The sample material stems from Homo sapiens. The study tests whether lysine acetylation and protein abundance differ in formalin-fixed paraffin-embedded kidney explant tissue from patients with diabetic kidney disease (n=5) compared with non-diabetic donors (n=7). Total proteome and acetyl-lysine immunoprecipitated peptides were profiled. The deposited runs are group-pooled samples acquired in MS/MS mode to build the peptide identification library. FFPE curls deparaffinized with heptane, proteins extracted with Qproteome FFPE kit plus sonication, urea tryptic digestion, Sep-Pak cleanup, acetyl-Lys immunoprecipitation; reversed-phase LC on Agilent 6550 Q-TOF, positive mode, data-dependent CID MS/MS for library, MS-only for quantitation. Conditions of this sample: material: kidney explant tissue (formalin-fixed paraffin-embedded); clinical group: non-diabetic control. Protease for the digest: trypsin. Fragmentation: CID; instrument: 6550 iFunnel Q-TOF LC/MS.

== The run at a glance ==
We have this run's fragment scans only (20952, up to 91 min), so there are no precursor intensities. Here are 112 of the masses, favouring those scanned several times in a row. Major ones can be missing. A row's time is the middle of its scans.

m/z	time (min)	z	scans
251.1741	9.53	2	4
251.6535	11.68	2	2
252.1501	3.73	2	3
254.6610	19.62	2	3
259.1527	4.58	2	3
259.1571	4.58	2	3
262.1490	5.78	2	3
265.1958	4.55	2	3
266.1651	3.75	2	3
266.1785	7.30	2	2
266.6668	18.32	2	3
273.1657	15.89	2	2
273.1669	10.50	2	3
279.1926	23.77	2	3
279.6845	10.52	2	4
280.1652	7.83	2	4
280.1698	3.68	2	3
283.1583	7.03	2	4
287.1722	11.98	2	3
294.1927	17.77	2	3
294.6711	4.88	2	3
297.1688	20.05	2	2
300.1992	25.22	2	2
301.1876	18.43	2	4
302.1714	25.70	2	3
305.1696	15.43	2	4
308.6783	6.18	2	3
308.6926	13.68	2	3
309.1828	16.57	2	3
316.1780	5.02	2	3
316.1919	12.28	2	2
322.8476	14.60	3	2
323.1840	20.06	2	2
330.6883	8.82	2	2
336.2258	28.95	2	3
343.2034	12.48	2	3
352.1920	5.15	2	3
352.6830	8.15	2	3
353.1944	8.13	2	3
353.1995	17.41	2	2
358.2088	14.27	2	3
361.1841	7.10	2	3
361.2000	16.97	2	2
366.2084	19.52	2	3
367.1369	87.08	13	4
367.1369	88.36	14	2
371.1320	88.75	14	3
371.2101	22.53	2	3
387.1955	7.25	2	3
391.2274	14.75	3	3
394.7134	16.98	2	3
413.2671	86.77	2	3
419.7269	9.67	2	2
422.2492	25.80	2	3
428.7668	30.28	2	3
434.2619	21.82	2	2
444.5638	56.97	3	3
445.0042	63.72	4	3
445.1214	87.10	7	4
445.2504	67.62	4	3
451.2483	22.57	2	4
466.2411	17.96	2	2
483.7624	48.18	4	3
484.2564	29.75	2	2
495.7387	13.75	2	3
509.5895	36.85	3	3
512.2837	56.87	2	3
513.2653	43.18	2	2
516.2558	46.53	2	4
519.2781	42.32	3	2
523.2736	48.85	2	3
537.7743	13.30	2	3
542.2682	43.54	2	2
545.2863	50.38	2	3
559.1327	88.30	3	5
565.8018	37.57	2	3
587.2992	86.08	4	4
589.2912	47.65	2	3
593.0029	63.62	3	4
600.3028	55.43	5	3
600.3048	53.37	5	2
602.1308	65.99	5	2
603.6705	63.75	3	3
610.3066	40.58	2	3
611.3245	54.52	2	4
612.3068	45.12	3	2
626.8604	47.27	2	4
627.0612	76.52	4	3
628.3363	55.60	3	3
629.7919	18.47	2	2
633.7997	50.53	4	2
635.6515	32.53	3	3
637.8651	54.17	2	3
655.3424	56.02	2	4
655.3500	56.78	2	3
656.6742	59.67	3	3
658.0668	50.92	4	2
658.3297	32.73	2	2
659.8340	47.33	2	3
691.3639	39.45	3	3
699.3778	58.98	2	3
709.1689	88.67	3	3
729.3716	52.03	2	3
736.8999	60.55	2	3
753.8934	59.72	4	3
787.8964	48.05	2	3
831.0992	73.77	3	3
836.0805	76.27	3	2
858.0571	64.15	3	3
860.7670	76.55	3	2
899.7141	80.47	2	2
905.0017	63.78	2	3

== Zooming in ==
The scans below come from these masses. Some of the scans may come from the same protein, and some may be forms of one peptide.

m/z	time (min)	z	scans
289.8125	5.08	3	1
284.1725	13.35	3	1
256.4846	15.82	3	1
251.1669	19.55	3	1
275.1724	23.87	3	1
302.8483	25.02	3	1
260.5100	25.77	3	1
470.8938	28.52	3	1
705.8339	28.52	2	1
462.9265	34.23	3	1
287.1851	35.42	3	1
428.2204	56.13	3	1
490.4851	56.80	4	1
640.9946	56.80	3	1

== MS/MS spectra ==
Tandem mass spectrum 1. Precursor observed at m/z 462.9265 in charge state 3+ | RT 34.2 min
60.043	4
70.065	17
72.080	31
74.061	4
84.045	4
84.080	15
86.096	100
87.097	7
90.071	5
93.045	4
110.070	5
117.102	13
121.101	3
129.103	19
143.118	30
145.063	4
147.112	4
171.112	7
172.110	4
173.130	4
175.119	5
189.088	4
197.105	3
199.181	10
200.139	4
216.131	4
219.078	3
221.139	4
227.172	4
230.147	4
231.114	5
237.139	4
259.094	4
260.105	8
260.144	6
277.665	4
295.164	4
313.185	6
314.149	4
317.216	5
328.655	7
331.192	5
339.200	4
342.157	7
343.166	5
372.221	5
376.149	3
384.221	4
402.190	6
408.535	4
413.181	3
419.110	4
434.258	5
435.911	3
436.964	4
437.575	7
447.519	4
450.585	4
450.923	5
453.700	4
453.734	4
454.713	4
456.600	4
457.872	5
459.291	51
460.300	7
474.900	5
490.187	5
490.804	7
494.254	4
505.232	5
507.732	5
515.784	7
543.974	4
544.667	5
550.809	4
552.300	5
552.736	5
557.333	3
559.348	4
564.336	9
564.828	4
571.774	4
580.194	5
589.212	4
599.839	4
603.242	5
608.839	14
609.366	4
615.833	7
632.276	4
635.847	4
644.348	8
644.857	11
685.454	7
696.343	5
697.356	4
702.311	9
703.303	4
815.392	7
ID: VC[Carbamidomethyl]EEIAIIPSKK, 0.98
Protein: Small ribosomal subunit protein eS17 (RPS17, P08708)
Explained peaks: 86.10 imm(L/I), 459.29 y(4), 72.08 imm(V), 129.10 y(1)-H2O, 70.07 imm(P), 84.08 imm(K-NH3), 564.34 y(10)²⁺, 702.31 b(6), 644.35 y(11)²⁺, 260.11 b(2), 685.45 y(6), 815.39 b(7), 490.80 y(9)-H2O²⁺, 313.19 PSK internal, 230.15 y(4)²⁺, 74.06 y(1)²⁺, 84.05 imm(E-H2O), 147.11 y(1), 60.04 imm(S)

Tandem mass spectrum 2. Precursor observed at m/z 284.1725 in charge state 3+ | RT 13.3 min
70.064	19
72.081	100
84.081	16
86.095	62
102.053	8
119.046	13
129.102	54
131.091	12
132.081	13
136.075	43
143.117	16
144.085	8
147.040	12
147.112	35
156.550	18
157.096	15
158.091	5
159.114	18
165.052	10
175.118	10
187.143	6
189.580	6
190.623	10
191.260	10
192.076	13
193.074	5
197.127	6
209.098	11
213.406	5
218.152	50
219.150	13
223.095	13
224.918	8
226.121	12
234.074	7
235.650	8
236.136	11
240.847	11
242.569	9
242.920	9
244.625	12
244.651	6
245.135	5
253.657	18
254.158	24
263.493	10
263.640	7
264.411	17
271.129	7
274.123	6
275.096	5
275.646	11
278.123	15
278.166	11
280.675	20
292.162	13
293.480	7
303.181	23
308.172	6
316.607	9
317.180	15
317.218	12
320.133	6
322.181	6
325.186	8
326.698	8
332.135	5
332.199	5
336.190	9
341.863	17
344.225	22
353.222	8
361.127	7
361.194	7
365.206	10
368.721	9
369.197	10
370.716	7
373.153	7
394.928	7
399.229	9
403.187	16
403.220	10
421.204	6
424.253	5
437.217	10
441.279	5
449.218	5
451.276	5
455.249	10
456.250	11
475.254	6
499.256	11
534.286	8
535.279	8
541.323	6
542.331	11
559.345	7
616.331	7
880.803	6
ID: YKELVAK, 0.98
Protein: Histamine N-methyltransferase (HNMT, P50135)
Explained peaks: 72.08 imm(V), 86.10 imm(L/I), 129.10 y(1)-H2O, 218.15 y(2), 136.08 imm(Y), 147.11 y(1), 344.23 y(6)²⁺, 159.11 y(3)²⁺, 84.08 imm(K-NH3), 317.18 b(5)²⁺, 292.16 b(2), 317.22 y(3), 278.17 prec-H2O³⁺, 534.29 b(4), 616.33 b(5)-NH3, 559.35 y(5), 421.20 b(3)

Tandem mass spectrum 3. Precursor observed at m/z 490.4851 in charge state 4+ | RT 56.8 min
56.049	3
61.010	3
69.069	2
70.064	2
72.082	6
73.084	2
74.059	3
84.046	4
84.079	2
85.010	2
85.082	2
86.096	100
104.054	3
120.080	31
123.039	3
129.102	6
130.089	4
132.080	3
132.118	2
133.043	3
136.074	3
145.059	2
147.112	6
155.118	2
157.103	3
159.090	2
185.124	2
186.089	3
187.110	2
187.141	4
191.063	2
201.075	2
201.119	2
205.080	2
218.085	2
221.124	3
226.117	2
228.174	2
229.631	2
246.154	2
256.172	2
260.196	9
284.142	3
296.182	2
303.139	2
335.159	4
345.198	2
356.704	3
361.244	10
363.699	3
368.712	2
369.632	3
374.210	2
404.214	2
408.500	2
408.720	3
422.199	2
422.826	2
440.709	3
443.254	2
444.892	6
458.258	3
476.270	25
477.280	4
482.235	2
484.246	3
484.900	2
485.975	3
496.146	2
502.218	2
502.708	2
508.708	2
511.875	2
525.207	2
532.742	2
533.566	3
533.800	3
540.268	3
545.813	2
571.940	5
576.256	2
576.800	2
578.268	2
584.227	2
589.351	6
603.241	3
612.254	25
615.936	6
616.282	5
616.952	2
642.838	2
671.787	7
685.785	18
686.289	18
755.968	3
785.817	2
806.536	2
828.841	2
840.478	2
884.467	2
ID: LNEHFLNTTDFLDTIK, carrying a calcium ion in place of two protons (+37.947 Da) at an undetermined site, 0.40
Protein: Isocitrate dehydrogenase [NADP], mitochondrial (IDH2, P48735), if the peptide is right
Explained peaks: 86.10 imm(L/I), 120.08 imm(F), 476.27 y(4), 612.25 b(10)²⁺, 686.29 b(11)²⁺+i, 685.79 b(11)²⁺, 361.24 y(3), 260.20 y(2), 129.10 y(1)-H2O, 615.94 y(15)³⁺, 147.11 y(1), 589.35 y(5), 74.06 y(1)²⁺, 458.26 y(4)-H2O, 485.98 prec-H2O⁴⁺, 603.24 b(10)-H2O²⁺, 84.08 imm(K-NH3), 229.63 y(4)-H2O²⁺, 368.71 y(6)²⁺

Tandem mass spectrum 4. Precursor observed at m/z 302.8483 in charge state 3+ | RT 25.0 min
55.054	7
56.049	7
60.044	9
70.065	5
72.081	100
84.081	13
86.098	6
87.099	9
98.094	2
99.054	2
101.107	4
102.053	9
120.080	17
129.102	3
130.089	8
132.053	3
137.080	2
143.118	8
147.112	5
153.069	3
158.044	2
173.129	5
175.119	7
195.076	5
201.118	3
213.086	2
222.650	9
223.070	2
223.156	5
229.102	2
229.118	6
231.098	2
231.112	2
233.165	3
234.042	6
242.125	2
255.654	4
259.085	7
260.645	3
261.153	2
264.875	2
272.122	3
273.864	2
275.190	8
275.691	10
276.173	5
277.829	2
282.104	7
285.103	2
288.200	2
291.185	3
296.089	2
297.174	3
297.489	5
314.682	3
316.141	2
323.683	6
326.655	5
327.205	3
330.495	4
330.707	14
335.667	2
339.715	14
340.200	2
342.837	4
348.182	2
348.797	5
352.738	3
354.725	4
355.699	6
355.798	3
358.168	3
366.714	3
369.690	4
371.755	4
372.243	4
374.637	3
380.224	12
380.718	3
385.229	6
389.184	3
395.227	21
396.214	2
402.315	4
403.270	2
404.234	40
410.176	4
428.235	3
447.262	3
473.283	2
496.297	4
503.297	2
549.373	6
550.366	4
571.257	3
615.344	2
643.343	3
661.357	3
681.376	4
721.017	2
ID: VEEFK[Methyl]LK, 0.85
Protein: Isocitrate dehydrogenase [NADP], mitochondrial (IDH2, P48735) (or a close relative)
Explained peaks: 72.08 imm(V), 404.23 y(6)²⁺, 395.23 y(6)-H2O²⁺, 120.08 imm(F), 339.72 y(5)²⁺, 330.71 y(5)-H2O²⁺, 84.08 imm(K-NH3), 275.19 y(4)²⁺, 86.10 imm(L/I), 229.12 b(2), 549.37 y(4), 147.11 y(1), 402.32 y(3), 101.11 imm(K), 297.17 prec-NH3³⁺, 380.72 b(6)²⁺, 129.10 y(1)-H2O, 403.27 FK[Methyl]L internal

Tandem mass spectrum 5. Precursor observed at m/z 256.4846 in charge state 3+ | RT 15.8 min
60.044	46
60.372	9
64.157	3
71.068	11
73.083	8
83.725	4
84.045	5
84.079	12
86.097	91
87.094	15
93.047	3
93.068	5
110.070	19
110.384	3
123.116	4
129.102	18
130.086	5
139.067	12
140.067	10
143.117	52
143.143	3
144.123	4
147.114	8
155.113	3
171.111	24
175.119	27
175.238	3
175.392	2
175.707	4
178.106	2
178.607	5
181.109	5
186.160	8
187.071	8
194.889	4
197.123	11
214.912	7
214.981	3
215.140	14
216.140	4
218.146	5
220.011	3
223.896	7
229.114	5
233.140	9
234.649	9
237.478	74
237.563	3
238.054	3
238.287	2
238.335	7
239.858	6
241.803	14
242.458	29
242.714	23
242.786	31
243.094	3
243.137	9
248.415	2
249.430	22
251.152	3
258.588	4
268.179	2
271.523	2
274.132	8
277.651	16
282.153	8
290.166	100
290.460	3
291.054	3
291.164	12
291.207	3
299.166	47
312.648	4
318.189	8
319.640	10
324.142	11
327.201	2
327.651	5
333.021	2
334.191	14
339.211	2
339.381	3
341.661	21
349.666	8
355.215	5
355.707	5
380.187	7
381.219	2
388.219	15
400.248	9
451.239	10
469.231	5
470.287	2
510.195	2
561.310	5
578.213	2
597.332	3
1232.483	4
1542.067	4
ID: GLELHAK, 0.99
Protein: Electron transfer flavoprotein-ubiquinone oxidoreductase, mitochondrial (ETFDH, Q16134)
Explained peaks: 290.17 y(5)-H2O²⁺, 86.10 imm(L/I), 143.12 a(2), 299.17 y(5)²⁺, 171.11 b(2), 110.07 imm(H), 129.10 y(1)-H2O, 84.08 imm(K-NH3), 234.65 y(4)²⁺, 147.11 y(1), 380.19 ELH internal, 355.71 y(6)²⁺, 130.09 y(1)-NH3, 355.22 y(3), 218.15 y(2), 597.33 y(5), 178.11 y(3)²⁺

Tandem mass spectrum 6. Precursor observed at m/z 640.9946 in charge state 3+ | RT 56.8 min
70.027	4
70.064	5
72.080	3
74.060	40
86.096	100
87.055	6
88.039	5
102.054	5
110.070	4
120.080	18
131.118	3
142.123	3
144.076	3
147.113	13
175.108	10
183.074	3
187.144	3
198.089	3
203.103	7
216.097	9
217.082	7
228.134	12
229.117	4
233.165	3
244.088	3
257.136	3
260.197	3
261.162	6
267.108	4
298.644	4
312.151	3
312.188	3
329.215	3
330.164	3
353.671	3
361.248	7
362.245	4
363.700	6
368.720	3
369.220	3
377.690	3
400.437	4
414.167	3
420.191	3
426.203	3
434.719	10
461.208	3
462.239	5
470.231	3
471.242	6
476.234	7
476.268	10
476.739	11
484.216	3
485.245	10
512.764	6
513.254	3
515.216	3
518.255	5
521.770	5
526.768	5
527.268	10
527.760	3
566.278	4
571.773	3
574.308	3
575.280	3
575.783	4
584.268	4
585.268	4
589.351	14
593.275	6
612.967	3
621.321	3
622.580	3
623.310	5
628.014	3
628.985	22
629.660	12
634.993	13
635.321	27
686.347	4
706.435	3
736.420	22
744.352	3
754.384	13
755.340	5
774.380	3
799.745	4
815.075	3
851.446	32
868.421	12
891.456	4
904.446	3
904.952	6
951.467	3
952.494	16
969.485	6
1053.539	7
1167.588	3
ID: LNEHFLNTTDFLDTIK, 0.99
Protein: Isocitrate dehydrogenase [NADP], mitochondrial (IDH2, P48735)
Explained peaks: 86.10 imm(L/I), 74.06 y(1)²⁺, 851.45 y(7), 635.32 prec-NH3³⁺, 736.42 y(6), 120.08 imm(F), 952.49 y(8), 589.35 y(5), 147.11 y(1), 754.38 b(6), 634.99 prec-H2O³⁺, 868.42 b(7), 228.13 b(2), 476.74 b(8)-NH3²⁺, 527.27 y(9)²⁺, 476.27 y(4), 175.11 TT-CO internal, 434.72 b(7)²⁺, 485.25 b(8)²⁺, 216.10 NT internal, 203.10 TT internal, 476.23 b(4)-H2O, 1053.54 y(9), 217.08 TD internal, 361.25 y(3), 969.49 b(8), 87.06 imm(N), 904.95 y(15)²⁺+i, 593.28 b(10)²⁺, 526.77 b(9)-H2O²⁺, 88.04 imm(D), 102.05 imm(E), 267.11 EH internal, 584.27 b(10)-H2O²⁺, 229.12 LD internal, 110.07 imm(H), 575.78 y(10)-NH3²⁺, 904.45 y(15)²⁺, 951.47 b(8)-H2O, 330.16 LDT internal, 426.20 b(7)-NH3²⁺, 368.72 y(6)²⁺, 377.69 b(6)²⁺, 1167.59 y(10), 774.38 y(13)-NH3²⁺, 260.20 y(2), 312.15 b(5)-H2O²⁺

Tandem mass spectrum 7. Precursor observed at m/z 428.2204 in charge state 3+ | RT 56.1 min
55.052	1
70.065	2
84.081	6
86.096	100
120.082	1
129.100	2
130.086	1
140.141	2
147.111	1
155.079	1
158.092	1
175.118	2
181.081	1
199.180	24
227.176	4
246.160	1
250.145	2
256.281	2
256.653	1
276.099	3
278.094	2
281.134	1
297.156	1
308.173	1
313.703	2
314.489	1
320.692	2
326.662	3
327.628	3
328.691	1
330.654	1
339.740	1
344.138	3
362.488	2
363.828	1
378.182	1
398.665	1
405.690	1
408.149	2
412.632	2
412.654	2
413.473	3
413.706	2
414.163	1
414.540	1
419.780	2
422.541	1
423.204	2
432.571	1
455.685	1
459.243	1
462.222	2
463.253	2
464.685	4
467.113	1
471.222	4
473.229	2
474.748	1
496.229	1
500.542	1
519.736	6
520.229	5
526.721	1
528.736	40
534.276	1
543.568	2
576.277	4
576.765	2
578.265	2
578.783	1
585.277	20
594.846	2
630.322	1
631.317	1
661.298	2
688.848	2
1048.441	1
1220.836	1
ID: unidentified

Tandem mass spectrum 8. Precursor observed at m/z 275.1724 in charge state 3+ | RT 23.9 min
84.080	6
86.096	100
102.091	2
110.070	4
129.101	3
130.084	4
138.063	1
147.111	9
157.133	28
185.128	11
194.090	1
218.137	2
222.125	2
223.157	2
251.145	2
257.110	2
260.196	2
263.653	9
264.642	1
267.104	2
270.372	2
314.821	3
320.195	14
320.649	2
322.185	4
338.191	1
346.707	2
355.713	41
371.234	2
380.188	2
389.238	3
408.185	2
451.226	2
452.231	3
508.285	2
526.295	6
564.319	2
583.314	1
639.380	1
ID: LALHELK, 0.99
Protein: GTP:AMP phosphotransferase AK3, mitochondrial (AK3, Q9UIJ7)
Explained peaks: 86.10 imm(L/I), 355.71 y(6)²⁺, 157.13 a(2), 320.20 y(5)²⁺, 185.13 b(2), 263.65 y(4)²⁺, 147.11 y(1), 526.30 y(4), 84.08 imm(K-NH3), 322.19 ALH internal, 110.07 imm(H), 130.08 y(1)-NH3, 129.10 y(1)-H2O, 389.24 y(3), 260.20 y(2), 346.71 y(6)-H2O²⁺, 451.23 ALHE internal, 371.23 y(3)-H2O, 218.14 b(4)²⁺, 508.29 y(4)-H2O, 564.32 b(5), 639.38 y(5)

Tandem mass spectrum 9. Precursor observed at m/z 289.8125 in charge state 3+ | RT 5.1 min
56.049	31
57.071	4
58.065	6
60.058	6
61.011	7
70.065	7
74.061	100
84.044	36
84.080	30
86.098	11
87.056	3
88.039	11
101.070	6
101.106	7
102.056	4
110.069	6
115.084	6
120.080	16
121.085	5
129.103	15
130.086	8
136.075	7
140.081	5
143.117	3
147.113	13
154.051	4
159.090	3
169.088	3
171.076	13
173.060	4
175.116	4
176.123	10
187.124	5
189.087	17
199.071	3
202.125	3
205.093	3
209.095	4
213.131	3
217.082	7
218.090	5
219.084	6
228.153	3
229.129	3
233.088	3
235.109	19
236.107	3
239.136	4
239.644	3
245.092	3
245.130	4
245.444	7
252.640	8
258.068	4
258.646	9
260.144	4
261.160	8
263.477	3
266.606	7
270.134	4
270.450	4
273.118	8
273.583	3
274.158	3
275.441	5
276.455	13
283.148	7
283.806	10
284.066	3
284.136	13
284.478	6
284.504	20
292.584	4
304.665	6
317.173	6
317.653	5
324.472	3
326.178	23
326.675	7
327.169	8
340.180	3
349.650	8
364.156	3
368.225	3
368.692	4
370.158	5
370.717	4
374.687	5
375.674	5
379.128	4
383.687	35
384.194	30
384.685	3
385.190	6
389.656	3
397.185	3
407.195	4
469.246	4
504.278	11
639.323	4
ID: TDFDKNK, 0.95
Protein: Isocitrate dehydrogenase [NADP], mitochondrial (IDH2, P48735)
Explained peaks: 74.06 y(1)²⁺, 383.69 y(6)²⁺, 84.08 imm(K-NH3), 326.18 y(5)²⁺, 189.09 a(2), 120.08 imm(F), 129.10 y(1)-H2O, 147.11 y(1), 284.14 prec-NH3³⁺, 88.04 imm(D), 504.28 y(4), 283.81 prec-H2O³⁺, 252.64 y(4)²⁺, 261.16 y(2), 130.09 y(1)-NH3, 217.08 b(2), 317.17 y(5)-H2O²⁺, 374.69 y(6)-H2O²⁺, 199.07 b(2)-H2O, 87.06 imm(N), 364.16 b(3)

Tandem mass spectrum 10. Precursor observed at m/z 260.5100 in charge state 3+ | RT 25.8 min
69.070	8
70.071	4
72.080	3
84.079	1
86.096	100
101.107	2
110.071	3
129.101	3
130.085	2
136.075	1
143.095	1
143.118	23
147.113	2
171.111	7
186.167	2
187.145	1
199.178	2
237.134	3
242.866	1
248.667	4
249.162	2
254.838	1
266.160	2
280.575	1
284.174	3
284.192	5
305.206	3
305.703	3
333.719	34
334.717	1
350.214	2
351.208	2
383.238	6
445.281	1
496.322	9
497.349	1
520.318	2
ID: IGLIVHK, 0.99
Protein: 4-hydroxy-2-oxoglutarate aldolase, mitochondrial (HOGA1, Q86XE5)
Explained peaks: 86.10 imm(L/I), 333.72 y(6)²⁺, 143.12 a(2), 496.32 y(4), 171.11 b(2), 383.24 y(3), 284.19 b(3), 248.67 y(4)²⁺, 284.17 y(2), 237.13 VH internal, 110.07 imm(H), 129.10 y(1)-H2O, 305.21 y(5)²⁺, 72.08 imm(V), 266.16 y(2)-H2O, 147.11 y(1), 130.09 y(1)-NH3, 101.11 imm(K), 84.08 imm(K-NH3), 254.84 prec-NH3³⁺

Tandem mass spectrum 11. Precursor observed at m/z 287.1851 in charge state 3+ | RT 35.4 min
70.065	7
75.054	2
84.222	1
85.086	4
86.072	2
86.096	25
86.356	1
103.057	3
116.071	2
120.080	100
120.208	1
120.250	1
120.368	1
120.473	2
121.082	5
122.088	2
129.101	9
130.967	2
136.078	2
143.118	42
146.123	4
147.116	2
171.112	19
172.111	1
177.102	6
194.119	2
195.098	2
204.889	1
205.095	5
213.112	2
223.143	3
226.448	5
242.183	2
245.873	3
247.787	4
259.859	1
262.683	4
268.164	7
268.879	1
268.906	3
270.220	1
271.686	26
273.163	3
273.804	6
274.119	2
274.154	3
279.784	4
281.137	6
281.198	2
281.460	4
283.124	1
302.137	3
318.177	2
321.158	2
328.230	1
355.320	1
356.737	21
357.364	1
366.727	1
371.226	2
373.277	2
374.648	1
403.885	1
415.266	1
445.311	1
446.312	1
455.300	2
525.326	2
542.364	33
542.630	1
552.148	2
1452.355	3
ID: FGIPGLKK, 0.90
Protein: 4-hydroxy-2-oxoglutarate aldolase, mitochondrial (HOGA1, Q86XE5)
Explained peaks: 120.08 imm(F), 143.12 GI-CO internal, 542.36 y(5), 271.69 y(5)²⁺, 86.10 imm(L/I), 356.74 y(7)²⁺, 171.11 GI internal, 129.10 y(1)-H2O, 268.16 GIP internal, 70.07 imm(P), 177.10 a(2), 205.10 b(2), 318.18 b(3), 242.18 LK internal, 328.23 y(6)²⁺, 445.31 y(4)

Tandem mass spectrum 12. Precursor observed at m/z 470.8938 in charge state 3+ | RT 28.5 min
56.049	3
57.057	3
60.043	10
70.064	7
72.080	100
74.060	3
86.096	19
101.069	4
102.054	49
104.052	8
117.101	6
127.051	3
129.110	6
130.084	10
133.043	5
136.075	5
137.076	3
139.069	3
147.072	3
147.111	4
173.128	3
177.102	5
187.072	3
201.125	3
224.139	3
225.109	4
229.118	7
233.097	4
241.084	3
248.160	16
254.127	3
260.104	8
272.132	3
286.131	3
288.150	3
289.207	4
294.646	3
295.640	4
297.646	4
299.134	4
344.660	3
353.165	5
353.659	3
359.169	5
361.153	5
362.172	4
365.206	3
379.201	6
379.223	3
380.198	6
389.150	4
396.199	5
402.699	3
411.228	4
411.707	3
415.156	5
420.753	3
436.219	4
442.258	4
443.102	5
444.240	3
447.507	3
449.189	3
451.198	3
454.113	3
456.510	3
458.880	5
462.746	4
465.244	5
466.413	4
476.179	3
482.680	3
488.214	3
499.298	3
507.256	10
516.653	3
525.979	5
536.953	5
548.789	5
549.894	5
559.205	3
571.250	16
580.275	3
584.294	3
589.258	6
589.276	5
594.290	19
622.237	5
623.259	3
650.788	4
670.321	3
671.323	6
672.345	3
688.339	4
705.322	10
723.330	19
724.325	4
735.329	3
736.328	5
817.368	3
ID: VC[Carbamidomethyl]VETVESGAMTK, 0.99
Protein: Isocitrate dehydrogenase [NADP], mitochondrial (IDH2, P48735)
Explained peaks: 72.08 imm(V), 102.05 imm(E), 723.33 y(7), 594.29 y(6), 571.25 b(5)-H2O, 248.16 y(2), 60.04 imm(S), 705.32 y(7)-H2O, 507.26 y(5), 130.08 y(1)-NH3, 260.10 b(2), 104.05 imm(M), 229.12 VE internal, 589.26 b(5), 379.20 y(3), 353.17 y(7)-H2O²⁺, 359.17 b(3), 361.15 GAMT internal, 133.04 imm(C(cam)), 688.34 b(6), 362.17 y(7)²⁺, 297.65 y(6)²⁺, 147.11 y(1), 670.32 b(6)-H2O, 353.66 y(7)-NH3²⁺, 402.70 y(8)-H2O²⁺, 254.13 y(5)²⁺, 488.21 b(4), 411.71 y(8)²⁺, 817.37 b(7), 74.06 y(1)²⁺

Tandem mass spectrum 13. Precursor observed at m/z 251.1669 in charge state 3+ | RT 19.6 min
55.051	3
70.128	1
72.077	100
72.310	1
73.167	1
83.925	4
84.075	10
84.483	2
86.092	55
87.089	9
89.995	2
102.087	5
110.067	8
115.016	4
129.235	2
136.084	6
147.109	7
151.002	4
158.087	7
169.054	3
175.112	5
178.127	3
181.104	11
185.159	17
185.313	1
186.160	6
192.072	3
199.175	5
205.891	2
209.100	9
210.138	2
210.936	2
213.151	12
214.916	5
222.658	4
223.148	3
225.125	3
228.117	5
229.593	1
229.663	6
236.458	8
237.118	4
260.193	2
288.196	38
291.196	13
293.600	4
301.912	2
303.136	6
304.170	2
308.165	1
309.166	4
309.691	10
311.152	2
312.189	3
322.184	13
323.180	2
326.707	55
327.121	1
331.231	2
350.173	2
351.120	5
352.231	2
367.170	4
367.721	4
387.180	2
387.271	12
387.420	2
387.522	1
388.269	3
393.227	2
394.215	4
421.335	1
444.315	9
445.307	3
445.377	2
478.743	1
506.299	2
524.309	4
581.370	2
ID: VAHLALK, 0.90
Protein: Putative PIP5K1A and PSMD4-like protein (PIPSL, A2A3N6) (or a close relative)
Explained peaks: 326.71 y(6)²⁺, 444.32 y(4), 147.11 y(1), 222.66 y(4)²⁺, 260.19 y(2), 331.23 y(3), 581.37 y(5), 308.17 b(3)

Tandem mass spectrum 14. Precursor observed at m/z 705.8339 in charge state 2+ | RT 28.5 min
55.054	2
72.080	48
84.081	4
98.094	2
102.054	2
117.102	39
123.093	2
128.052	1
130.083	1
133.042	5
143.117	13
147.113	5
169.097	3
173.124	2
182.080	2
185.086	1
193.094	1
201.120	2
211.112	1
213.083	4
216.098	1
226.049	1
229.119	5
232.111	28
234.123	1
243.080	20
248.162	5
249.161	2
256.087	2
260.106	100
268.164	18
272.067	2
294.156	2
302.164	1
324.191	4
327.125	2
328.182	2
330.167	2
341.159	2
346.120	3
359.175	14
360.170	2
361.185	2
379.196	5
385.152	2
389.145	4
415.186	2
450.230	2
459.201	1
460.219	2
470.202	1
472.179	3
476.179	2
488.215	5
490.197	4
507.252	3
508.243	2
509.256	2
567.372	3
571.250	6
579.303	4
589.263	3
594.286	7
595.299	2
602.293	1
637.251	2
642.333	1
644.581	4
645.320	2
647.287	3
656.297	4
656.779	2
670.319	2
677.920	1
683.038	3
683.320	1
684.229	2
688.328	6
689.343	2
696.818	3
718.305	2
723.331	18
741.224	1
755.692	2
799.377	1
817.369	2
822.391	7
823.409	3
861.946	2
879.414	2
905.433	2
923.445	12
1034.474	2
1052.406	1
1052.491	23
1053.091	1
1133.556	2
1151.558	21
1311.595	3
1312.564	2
The same neutral mass as scan 12, at another charge and at about the same time. The peaks in common include scan 12's b(6), b(7), y(1), y(2), y(3), y(5), y(6) and y(7).
ID: VC[Carbamidomethyl]VETVESGAMTK, 0.99
Protein: Isocitrate dehydrogenase [NADP], mitochondrial (IDH2, P48735)
Explained peaks: 260.11 b(2), 72.08 imm(V), 232.11 a(2), 1052.49 y(10), 1151.56 y(11), 723.33 y(7), 359.18 b(3), 923.45 y(9), 594.29 y(6), 822.39 y(8), 571.25 b(5)-H2O, 688.33 b(6), 147.11 y(1), 248.16 y(2), 488.22 b(4), 379.20 y(3), 133.04 imm(C(cam)), 229.12 VE internal, 389.15 C[Carbamidomethyl]VE internal, 84.08 imm(K-NH3), 490.20 C[Carbamidomethyl]VET internal, 656.30 y(12)²⁺, 1311.60 y(12), 696.82 prec-H2O²⁺, 589.26 b(5), 507.25 y(5), 647.29 y(12)-H2O²⁺, 361.19 y(3)-H2O, 460.22 a(4), 341.16 b(3)-H2O, 905.43 y(9)-H2O, 1133.56 y(11)-H2O, 330.17 VET internal, 450.23 y(4), 817.37 b(7), 670.32 b(6)-H2O, 102.05 imm(E), 1034.47 y(10)-H2O, 216.10 SGA internal, 470.20 b(4)-H2O, 799.38 b(7)-H2O

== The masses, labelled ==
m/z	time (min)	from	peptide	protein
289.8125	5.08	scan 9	TDFDKNK	IDH2
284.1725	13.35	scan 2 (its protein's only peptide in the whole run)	YKELVAK	HNMT (rests on one peptide)
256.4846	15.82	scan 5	GLELHAK	ETFDH
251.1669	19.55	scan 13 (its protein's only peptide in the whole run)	VAHLALK	PIPSL (or a close relative) (rests on one peptide)
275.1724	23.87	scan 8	LALHELK	AK3
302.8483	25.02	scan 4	VEEFK[Methyl]LK	IDH2 (or a close relative)
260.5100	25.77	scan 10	IGLIVHK	HOGA1
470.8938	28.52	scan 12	VC[Carbamidomethyl]VETVESGAMTK	IDH2
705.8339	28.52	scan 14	VC[Carbamidomethyl]VETVESGAMTK	IDH2
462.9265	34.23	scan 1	VC[Carbamidomethyl]EEIAIIPSKK	RPS17
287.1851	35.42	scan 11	FGIPGLKK	HOGA1
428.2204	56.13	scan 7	unknown	-
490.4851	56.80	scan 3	LNEHFLNTTDFLDTIK + a calcium ion in place of two protons (+37.947 Da) (site open) (only a guess)	IDH2, if the peptide is right
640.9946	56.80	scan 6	LNEHFLNTTDFLDTIK	IDH2

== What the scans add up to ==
- Scans 4, 6, 9, 12 and 14: 4 peptides of Isocitrate dehydrogenase [NADP], mitochondrial (IDH2, P48735). These scans cover residues 123-129, 276-282, 401-413 and 427-442 of its 452 residues. 1 of the peptides could also come from a close relative. Scan 3 may belong here too.
- Scans 10 and 11: 2 peptides of 4-hydroxy-2-oxoglutarate aldolase, mitochondrial (HOGA1, Q86XE5). These scans cover residues 205-211 and 283-290 of its 327 residues.